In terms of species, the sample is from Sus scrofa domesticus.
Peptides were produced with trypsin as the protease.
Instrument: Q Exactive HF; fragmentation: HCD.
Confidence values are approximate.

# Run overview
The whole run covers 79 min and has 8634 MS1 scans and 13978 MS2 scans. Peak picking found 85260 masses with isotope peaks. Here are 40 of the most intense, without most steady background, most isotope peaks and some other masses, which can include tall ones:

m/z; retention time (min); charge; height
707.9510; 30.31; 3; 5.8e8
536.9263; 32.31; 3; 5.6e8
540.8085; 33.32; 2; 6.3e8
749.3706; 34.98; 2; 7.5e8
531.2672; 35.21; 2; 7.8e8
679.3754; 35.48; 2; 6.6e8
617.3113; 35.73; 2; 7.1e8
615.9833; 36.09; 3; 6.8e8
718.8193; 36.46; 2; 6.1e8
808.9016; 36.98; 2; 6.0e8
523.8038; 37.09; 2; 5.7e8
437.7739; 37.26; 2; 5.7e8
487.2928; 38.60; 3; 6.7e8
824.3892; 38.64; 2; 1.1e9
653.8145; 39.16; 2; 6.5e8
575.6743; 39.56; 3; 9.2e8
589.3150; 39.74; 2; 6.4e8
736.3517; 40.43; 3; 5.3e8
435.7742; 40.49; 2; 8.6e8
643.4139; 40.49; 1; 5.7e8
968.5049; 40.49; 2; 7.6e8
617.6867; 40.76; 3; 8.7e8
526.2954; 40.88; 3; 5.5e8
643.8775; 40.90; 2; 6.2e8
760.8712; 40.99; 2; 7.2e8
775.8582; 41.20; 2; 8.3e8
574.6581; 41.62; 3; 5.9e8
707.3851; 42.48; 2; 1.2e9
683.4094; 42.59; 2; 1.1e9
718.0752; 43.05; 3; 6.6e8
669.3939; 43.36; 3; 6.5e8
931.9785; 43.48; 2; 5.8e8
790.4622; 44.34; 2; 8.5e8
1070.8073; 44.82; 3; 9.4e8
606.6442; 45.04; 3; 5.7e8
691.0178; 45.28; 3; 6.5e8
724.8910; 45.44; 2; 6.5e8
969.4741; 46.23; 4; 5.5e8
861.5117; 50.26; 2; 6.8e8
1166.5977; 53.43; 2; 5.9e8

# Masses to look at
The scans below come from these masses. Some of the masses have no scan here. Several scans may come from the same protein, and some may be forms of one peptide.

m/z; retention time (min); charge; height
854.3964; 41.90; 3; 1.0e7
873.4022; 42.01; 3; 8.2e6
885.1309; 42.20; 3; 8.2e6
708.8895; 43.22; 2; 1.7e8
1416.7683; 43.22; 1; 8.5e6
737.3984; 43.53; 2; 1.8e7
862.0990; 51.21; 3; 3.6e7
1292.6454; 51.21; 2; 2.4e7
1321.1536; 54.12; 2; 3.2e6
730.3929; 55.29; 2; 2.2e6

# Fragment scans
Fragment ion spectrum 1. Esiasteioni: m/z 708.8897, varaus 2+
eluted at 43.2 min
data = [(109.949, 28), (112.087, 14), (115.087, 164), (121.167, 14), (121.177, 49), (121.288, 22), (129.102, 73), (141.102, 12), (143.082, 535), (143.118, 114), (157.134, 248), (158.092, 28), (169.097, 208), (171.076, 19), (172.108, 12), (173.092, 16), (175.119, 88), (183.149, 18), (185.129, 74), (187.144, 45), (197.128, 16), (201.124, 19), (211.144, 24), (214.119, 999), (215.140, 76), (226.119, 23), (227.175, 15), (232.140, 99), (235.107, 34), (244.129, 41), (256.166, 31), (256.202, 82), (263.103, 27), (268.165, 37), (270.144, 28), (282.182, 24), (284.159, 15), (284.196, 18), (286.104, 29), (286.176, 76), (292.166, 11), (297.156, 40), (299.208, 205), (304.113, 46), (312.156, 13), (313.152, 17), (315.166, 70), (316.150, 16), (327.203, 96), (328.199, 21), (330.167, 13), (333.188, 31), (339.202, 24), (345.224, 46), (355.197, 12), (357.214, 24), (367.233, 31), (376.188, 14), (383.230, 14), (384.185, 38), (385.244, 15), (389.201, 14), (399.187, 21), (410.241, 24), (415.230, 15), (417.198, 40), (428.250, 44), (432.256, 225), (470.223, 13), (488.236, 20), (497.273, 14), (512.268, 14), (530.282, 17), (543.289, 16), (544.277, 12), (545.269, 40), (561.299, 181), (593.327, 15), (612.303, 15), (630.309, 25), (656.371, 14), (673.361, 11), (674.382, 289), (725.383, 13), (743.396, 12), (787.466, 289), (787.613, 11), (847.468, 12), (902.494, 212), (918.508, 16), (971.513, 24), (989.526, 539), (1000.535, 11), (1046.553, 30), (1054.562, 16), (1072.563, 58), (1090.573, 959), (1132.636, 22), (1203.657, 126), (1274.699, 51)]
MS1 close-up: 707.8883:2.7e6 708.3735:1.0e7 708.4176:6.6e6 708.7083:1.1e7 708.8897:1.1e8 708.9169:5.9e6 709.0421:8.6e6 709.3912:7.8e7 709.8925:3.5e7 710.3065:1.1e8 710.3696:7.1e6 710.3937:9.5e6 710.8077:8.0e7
Likeliest peptide: AAAITSDILESLGR - 99%
Explained peaks:
214.119 → b3
1090.573 → y10
989.526 → y9
143.082 → b2
787.466 → y7
674.382 → y6
157.134 → int. AI-CO
432.256 → y4
902.494 → y8
299.208 → a4
561.299 → y5
115.087 → a2
1203.657 → y11
232.140 → y2
327.203 → b4
175.119 → y1
215.140 → int. IT
286.176 → int. AIT
185.129 → int. AI
1274.699 → y12
304.113 → int. TSD
345.224 → y3
187.144 → int. IT-CO
428.250 → b5
417.198 → int. ITSD
268.165 → int. AIT-H2O
256.166 → int. AAI
286.104 → int. TSD-H2O
158.092 → y1-NH3
630.309 → b7
357.214 → int. AAIT
410.241 → b5-H2O
971.513 → y9-H2O
328.199 → y3-NH3
201.124 → int. SL
197.128 → int. IT-H2O
543.289 → y5-H2O
316.150 → int. SDI
612.303 → b7-H2O
415.230 → y4-NH3
593.327 → y11-H2O++
227.175 → int. IL
112.087 → immonium R-NH3
656.371 → y6-H2O
497.273 → b6-H2O
312.156 → int. LES-H2O
725.383 → b8-H2O
330.167 → int. LES
544.277 → y5-NH3
743.396 → b8

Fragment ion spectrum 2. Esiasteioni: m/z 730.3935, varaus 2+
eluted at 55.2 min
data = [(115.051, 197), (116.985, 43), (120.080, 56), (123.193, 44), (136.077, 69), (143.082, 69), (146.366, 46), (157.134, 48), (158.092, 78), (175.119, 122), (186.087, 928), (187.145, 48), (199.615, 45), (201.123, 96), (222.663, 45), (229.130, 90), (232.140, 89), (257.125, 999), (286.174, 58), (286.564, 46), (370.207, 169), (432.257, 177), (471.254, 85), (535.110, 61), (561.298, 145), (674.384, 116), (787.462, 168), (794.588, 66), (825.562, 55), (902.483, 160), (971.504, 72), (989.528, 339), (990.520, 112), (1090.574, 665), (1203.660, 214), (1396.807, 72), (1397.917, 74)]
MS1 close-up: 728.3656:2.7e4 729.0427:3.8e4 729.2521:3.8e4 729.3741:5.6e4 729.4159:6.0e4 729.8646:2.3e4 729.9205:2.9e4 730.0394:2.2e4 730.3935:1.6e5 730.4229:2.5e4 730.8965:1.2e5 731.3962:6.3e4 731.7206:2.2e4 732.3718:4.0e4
Relative to scan 1, the neutral mass is about 43.01 Da heavier. Shared peaks include scan 1's y2, y4, y5, y6, y7, y9, y10 and y11. Moved by the same mass: that scan's b2 to 186.087, b3 to 257.125, b4 to 370.207, b5 to 471.254.
Likeliest peptide: (+43.01)-AAAITSDILESLGR - 90%
Explained peaks:
257.125 → b3
186.087 → b2
1090.574 → y10
989.528 → y9
1203.660 → y11
115.051 → b1
432.257 → y4
370.207 → b4
787.462 → y7
561.298 → y5
175.119 → y1
674.384 → y6
201.123 → int. SL
229.130 → a3
232.140 → y2
471.254 → b5
158.092 → a2
143.082 → int. AA
286.174 → int. AIT

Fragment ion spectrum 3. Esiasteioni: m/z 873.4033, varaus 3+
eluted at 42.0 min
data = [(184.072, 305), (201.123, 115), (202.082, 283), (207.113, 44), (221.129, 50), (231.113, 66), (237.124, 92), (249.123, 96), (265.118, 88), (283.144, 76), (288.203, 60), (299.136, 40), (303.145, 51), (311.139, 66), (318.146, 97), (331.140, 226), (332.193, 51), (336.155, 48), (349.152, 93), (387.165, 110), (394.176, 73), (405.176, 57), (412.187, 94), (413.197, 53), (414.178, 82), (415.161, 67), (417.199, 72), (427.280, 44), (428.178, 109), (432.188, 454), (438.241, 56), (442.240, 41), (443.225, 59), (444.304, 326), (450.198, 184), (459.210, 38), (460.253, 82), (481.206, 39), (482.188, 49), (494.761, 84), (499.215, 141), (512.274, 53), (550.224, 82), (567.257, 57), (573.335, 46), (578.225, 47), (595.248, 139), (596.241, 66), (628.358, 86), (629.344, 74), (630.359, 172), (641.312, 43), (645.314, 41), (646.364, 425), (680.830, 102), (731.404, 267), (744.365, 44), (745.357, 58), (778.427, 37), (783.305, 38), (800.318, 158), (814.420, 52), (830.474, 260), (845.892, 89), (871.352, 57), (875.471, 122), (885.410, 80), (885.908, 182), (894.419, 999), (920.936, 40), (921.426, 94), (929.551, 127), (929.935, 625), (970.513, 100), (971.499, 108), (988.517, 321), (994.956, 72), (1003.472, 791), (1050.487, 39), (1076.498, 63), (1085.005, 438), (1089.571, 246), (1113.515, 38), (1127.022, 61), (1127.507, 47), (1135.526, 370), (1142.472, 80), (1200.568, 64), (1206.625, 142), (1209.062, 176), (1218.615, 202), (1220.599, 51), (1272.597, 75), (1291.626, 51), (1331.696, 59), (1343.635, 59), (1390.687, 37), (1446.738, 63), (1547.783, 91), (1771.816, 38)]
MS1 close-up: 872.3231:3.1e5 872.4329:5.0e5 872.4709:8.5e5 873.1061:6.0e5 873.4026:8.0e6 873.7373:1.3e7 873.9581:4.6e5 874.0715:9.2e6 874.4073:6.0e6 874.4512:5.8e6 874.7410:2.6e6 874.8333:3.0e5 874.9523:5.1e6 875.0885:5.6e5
Likeliest peptide: (+57.02)-GSFTYFAPSNEAWDNLDSDIRR - 70% / another sequence or form - 30%
Explained peaks:
894.419 → y15++
1003.472 → y17++
929.935 → y16++
432.188 → b4-H2O
1085.005 → y18++
646.364 → y5
1135.526 → y19++
444.304 → y3
988.517 → y8
184.072 → b2-H2O
202.082 → b2
331.140 → b3-H2O
450.198 → b4
885.908 → y15-NH3++
1209.062 → y20++
499.215 → int. SFTY
595.248 → b5-H2O
387.165 → int. EAW
428.178 → int. PSNE
971.499 → y8-NH3
680.830 → y11++
970.513 → y8-H2O
318.146 → int. SFT-H2O
249.123 → int. FT
921.426 → y16-NH3++
412.187 → int. FTY
349.152 → b3
237.124 → int. TY-CO
845.892 → y14++
265.118 → int. TY
628.358 → y5-H2O
494.761 → y8++
885.410 → y15-H2O++
283.144 → int. YF-CO
1272.597 → y10-NH3
394.176 → int. FTY-H2O
994.956 → y17-NH3++
311.139 → int. YF
231.113 → int. FT-H2O
1076.498 → y18-NH3++
1127.022 → y19-NH3++
1343.635 → y11-NH3
745.357 → y12++
221.129 → int. FT-CO
336.155 → int. SFT
744.365 → y6-NH3
427.280 → y3-NH3
645.314 → y10++
299.136 → int. PSN
920.936 → y16-H2O++

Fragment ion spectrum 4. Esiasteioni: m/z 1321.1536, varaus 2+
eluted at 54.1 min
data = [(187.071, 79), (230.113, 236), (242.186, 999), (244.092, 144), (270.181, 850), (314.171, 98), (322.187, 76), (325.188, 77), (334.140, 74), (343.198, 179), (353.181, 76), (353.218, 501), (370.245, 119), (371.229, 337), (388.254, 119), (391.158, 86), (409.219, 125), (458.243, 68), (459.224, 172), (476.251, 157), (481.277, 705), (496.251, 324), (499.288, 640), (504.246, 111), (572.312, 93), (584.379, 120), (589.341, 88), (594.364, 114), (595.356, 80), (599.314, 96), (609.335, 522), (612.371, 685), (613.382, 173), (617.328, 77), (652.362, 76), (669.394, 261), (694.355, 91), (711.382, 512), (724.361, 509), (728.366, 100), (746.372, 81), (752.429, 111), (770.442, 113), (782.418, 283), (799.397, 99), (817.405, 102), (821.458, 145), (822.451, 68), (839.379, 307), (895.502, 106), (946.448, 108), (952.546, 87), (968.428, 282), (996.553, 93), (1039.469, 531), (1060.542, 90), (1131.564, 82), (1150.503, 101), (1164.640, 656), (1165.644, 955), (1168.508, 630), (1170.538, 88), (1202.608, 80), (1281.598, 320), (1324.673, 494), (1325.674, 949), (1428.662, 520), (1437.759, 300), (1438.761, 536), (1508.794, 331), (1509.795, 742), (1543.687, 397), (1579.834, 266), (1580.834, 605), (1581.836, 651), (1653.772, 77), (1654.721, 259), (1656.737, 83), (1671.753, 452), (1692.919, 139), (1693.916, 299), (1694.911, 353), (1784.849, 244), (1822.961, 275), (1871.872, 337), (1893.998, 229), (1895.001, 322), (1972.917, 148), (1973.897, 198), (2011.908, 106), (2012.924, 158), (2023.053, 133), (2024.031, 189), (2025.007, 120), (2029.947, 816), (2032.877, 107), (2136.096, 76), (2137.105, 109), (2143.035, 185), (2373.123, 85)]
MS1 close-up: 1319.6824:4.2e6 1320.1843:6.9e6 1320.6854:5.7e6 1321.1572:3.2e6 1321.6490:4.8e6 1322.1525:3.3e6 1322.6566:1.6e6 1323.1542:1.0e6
Likeliest peptide: (+57.02)-VLTQIGTSIQDFIEAEDDLSSFR - 70% / another sequence or form - 30%
Explained peaks:
242.186 → a2
270.181 → b2
2029.947 → y18
481.277 → b4-H2O
612.371 → b5
499.288 → b4
1168.508 → y10
1039.469 → y9
609.335 → y5
1428.662 → y12
724.361 → y6
353.218 → b3-H2O
1671.753 → y14
1543.687 → y13
1871.872 → y16
371.229 → b3
496.251 → y4
1281.598 → y11
839.379 → y7
968.428 → y8
669.394 → b6
1654.721 → y14-NH3
1784.849 → y15
230.113 → int. TQ
2143.035 → y19
343.198 → int. LTQ
2012.924 → y18-NH3
1972.917 → y17
244.092 → int. QD
409.219 → y3
584.379 → a5
594.364 → b5-H2O
770.442 → b7
504.246 → int. IQDF
752.429 → b7-H2O
2011.908 → y18-H2O
1150.503 → y10-H2O
314.171 → int. IEA
952.546 → b9-H2O
391.158 → int. QDF
325.188 → int. LTQ-H2O
322.187 → y2
652.362 → b6-NH3

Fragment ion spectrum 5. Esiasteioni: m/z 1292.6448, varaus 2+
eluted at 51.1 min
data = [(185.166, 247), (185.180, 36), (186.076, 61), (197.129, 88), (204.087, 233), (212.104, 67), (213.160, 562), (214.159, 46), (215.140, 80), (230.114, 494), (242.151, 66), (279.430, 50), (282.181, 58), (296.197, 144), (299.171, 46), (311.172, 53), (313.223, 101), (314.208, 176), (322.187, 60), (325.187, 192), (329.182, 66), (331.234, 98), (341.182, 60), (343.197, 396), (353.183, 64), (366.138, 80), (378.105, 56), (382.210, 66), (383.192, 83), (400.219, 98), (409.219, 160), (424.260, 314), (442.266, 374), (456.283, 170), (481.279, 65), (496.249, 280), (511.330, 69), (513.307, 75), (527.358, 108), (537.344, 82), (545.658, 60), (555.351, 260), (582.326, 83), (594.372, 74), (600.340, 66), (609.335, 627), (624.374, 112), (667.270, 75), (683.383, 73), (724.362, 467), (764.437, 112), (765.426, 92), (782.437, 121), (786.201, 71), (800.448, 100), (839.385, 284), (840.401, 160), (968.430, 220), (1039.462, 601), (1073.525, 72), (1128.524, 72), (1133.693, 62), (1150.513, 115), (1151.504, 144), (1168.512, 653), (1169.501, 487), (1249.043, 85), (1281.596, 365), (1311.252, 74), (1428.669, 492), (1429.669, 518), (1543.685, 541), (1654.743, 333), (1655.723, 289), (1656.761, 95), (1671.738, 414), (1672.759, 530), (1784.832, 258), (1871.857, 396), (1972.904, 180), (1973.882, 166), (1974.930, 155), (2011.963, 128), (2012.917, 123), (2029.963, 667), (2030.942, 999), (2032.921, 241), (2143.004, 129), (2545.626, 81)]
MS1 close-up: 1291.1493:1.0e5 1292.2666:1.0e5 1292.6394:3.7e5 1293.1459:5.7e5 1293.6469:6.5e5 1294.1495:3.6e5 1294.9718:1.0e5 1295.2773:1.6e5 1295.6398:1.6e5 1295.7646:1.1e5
Likeliest peptide: VLTQIGTSIQDFIEAEDDLSSFR - 99%
Explained peaks:
1168.512 → y10
609.335 → y5
1039.462 → y9
213.160 → b2
1543.685 → y13
1429.669 → y12 M+1
230.114 → int. TQ
1428.669 → y12
724.362 → y6
1671.738 → y14
343.197 → int. LTQ
1871.857 → y16
442.266 → b4
1281.596 → y11
1654.743 → y14-NH3
424.260 → b4-H2O
839.385 → y7
496.249 → y4
555.351 → b5
1784.832 → y15
185.166 → a2
968.430 → y8
325.187 → int. LTQ-H2O
1972.904 → y17
314.208 → b3
456.283 → int. LTQI
409.219 → y3
296.197 → b3-H2O
2143.004 → y19
2012.917 → y18-NH3
782.437 → b8-H2O
1150.513 → y10-H2O
527.358 → a5
800.448 → b8
400.219 → int. TQIG
197.129 → int. LT-H2O
537.344 → b5-H2O
215.140 → int. LT
212.104 → int. TQ-H2O
242.151 → int. QI
329.182 → int. SIQ
322.187 → y2
311.172 → int. SIQ-H2O
299.171 → int. QIG

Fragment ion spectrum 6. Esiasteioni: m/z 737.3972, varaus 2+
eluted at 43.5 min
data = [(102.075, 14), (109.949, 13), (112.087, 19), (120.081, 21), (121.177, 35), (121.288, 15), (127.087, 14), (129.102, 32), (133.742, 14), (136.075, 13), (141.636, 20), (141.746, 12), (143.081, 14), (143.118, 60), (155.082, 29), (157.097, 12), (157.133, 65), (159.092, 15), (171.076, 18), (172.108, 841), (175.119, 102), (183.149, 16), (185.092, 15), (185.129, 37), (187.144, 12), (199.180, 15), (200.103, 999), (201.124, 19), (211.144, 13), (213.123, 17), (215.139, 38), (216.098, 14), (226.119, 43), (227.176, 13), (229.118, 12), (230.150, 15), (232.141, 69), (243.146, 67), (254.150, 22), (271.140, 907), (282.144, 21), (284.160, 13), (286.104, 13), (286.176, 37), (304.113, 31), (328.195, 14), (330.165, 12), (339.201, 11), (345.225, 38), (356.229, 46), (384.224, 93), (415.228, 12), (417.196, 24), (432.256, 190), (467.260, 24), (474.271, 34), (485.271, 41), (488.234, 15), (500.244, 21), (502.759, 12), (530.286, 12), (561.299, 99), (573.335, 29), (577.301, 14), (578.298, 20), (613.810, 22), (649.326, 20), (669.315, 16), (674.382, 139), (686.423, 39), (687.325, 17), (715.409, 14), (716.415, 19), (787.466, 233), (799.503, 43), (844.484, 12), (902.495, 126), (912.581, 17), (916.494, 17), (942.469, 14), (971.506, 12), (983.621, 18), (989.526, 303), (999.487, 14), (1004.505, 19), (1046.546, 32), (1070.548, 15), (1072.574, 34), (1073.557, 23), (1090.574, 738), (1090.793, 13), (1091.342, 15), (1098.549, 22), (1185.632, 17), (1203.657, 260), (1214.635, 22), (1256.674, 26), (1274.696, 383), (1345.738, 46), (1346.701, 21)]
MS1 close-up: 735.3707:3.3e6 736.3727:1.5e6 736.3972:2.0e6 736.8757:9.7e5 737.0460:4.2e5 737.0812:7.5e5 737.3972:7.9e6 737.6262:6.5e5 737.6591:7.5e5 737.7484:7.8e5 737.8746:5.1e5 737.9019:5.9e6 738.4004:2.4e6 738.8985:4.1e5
Compared with scan 1, the neutral mass is about 57.02 Da heavier. Recurring here: that scan's y5, y6, y7, y8, y9, y10, y11 and y12. Moved by the same mass: that scan's b2 to 200.103, b3 to 271.140, b4 to 384.224, b5 to 485.271, b7 to 687.325.
Likeliest peptide: (+57.02)-AAAITSDILESLGR - 85% / another sequence or form - 15%
Explained peaks:
200.103 → b2
271.140 → b3
172.108 → a2
1090.574 → y10
1274.696 → y12
989.526 → y9
1203.657 → y11
787.466 → y7
432.256 → y4
674.382 → y6
902.495 → y8
175.119 → y1
561.299 → y5
384.224 → b4
232.141 → y2
243.146 → a3
157.133 → int. AI-CO
356.229 → a4
1345.738 → y13
485.271 → b5
345.225 → y3
215.139 → int. IT
286.176 → int. AIT
185.129 → int. AI
304.113 → int. TSD
1256.674 → y12-H2O
467.260 → b5-H2O
417.196 → int. ITSD
1073.557 → y10-NH3
112.087 → immonium R-NH3
201.124 → int. SL
687.325 → b7
669.315 → b7-H2O
199.180 → int. IL-CO
143.081 → int. AA
328.195 → y3-NH3
286.104 → int. TSD-H2O
227.176 → int. IL
330.165 → int. LES
187.144 → int. IT-CO
229.118 → int. DI
415.228 → y4-NH3

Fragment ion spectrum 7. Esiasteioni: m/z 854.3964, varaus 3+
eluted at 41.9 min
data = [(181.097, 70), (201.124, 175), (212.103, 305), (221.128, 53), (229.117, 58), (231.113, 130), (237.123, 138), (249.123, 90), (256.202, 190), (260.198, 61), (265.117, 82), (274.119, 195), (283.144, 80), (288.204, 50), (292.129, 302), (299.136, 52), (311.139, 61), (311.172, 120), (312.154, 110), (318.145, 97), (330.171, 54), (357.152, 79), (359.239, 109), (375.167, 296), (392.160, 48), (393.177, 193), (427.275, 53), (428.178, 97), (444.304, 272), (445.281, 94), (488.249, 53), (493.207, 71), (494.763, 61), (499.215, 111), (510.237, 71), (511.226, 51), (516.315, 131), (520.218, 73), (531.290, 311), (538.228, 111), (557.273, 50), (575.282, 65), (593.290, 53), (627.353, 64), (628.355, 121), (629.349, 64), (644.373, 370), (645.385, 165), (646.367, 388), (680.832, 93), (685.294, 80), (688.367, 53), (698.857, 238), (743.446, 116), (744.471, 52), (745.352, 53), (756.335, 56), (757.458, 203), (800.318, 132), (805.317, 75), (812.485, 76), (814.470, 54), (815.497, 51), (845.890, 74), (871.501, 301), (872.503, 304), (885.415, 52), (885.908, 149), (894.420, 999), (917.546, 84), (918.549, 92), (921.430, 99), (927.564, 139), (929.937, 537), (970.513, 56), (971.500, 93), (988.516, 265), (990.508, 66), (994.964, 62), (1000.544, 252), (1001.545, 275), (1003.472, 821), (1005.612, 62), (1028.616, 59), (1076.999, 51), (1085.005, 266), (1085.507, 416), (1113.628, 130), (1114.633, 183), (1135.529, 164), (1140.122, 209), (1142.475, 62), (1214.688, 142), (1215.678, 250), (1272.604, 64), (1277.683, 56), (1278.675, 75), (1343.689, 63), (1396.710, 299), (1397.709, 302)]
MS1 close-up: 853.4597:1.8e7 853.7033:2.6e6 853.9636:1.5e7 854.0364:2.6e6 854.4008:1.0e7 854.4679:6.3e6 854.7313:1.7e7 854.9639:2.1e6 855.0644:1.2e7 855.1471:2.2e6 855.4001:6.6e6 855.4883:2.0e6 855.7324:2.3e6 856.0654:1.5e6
Likeliest peptide: GSFTYFAPSNEAWDNLDSDIRR - 99%
Explained peaks:
894.420 → y15++
1003.472 → y17++
929.937 → y16++
1085.507 → y18++ M+1
646.367 → y5
292.129 → b3
375.167 → b4-H2O
444.304 → y3
1085.005 → y18++
988.516 → y8
274.119 → b3-H2O
393.177 → b4
201.124 → int. LD-CO
1135.529 → y19++
885.908 → y15-NH3++
237.123 → int. TY-CO
231.113 → int. FT-H2O
628.355 → y5-H2O
499.215 → int. SFTY
538.228 → b5-H2O
921.430 → y16-NH3++
428.178 → int. PSNE
680.832 → y11++
249.123 → int. FT
265.117 → int. TY
685.294 → b6-H2O
283.144 → int. YF-CO
845.890 → y14++
1272.604 → y10-NH3
994.964 → y17-NH3++
494.763 → y8++
311.139 → int. YF
229.117 → int. LD
756.335 → b7-H2O
970.513 → y8-H2O
427.275 → y3-NH3
221.128 → int. FT-CO
745.352 → y12++
885.415 → y15-H2O++
299.136 → int. PSN

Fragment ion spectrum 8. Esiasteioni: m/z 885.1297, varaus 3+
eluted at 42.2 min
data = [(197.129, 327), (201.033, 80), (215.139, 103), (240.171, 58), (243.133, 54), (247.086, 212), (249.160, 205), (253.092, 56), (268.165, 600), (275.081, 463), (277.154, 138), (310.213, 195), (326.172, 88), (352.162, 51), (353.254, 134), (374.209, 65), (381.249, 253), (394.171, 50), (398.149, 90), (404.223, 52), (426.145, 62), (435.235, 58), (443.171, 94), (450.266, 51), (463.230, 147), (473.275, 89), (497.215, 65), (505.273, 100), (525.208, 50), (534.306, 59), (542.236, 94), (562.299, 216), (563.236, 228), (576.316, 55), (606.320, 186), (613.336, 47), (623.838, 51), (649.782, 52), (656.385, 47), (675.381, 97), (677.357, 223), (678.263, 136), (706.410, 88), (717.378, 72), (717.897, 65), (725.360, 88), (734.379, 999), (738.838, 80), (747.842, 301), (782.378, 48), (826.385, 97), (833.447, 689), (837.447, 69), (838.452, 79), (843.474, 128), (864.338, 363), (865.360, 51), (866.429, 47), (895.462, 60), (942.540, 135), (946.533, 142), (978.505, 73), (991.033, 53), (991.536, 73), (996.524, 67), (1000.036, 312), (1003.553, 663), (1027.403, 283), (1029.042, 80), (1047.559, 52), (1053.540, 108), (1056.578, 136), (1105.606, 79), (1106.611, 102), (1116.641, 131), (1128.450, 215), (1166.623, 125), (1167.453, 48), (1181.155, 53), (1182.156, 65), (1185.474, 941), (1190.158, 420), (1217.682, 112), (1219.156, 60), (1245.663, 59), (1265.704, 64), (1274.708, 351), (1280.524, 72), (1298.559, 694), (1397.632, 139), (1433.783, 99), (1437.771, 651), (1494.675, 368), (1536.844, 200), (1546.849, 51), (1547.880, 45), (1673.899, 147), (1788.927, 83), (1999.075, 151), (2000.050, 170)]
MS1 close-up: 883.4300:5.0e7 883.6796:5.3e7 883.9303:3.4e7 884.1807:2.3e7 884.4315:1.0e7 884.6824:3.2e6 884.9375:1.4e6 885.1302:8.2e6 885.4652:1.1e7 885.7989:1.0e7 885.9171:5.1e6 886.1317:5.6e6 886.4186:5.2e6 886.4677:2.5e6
Likeliest peptide: (+57.02)-GC(+57.02)PAVLPIDHVYGTLGIVGATTTQR - 75% / another sequence or form - 25%
Explained peaks:
734.379 → y7
833.447 → y8
1003.553 → y10
1437.771 → y14
268.165 → int. PAV
275.081 → b2
1190.158 → y23++
1274.708 → y13
197.129 → int. TL-H2O
1000.036 → y19++
381.249 → int. PAVL
677.357 → y6
562.299 → int. PIDHV
247.086 → a2
1536.844 → y15
310.213 → int. VLP
606.320 → y5
1999.075 → y19
1673.899 → y16
463.230 → int. PIDH
946.533 → y9
1056.578 → y20++
1116.641 → y11
1217.682 → y12
215.139 → int. TL
505.273 → y4
443.171 → b4
542.236 → b5
326.172 → int. PID
725.360 → int. PIDHVY
1788.927 → y17
991.536 → y19-H2O++ M+1
837.447 → y16++
253.092 → int. DH
991.033 → y19-H2O++
1181.155 → y23-H2O++
404.223 → y3
352.162 → int. DHV

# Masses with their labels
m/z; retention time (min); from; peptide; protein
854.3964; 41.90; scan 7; GSFTYFAPSNEAWDNLDSDIRR; POSTN
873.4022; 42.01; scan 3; (+57.02)-GSFTYFAPSNEAWDNLDSDIRR (uncertain); POSTN, if the peptide is right
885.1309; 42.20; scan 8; (+57.02)-GC(+57.02)PAVLPIDHVYGTLGIVGATTTQR (uncertain); POSTN, if the peptide is right
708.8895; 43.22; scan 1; AAAITSDILESLGR; POSTN
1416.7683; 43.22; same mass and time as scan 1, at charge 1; AAAITSDILESLGR; POSTN
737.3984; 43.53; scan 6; (+57.02)-AAAITSDILESLGR; POSTN
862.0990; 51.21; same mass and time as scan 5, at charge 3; VLTQIGTSIQDFIEAEDDLSSFR; POSTN
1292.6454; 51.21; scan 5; VLTQIGTSIQDFIEAEDDLSSFR; POSTN
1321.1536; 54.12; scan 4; (+57.02)-VLTQIGTSIQDFIEAEDDLSSFR (uncertain); POSTN, if the peptide is right
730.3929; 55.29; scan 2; (+43.01)-AAAITSDILESLGR; POSTN

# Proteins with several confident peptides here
- Scans 1, 2, 5, 6 and 7: 3 peptides of Periostin (POSTN, A0A8D1DPX1). These scans cover residues 130-151 and 229-265 of its 902 residues. Scans 3, 4 and 8 may belong here too.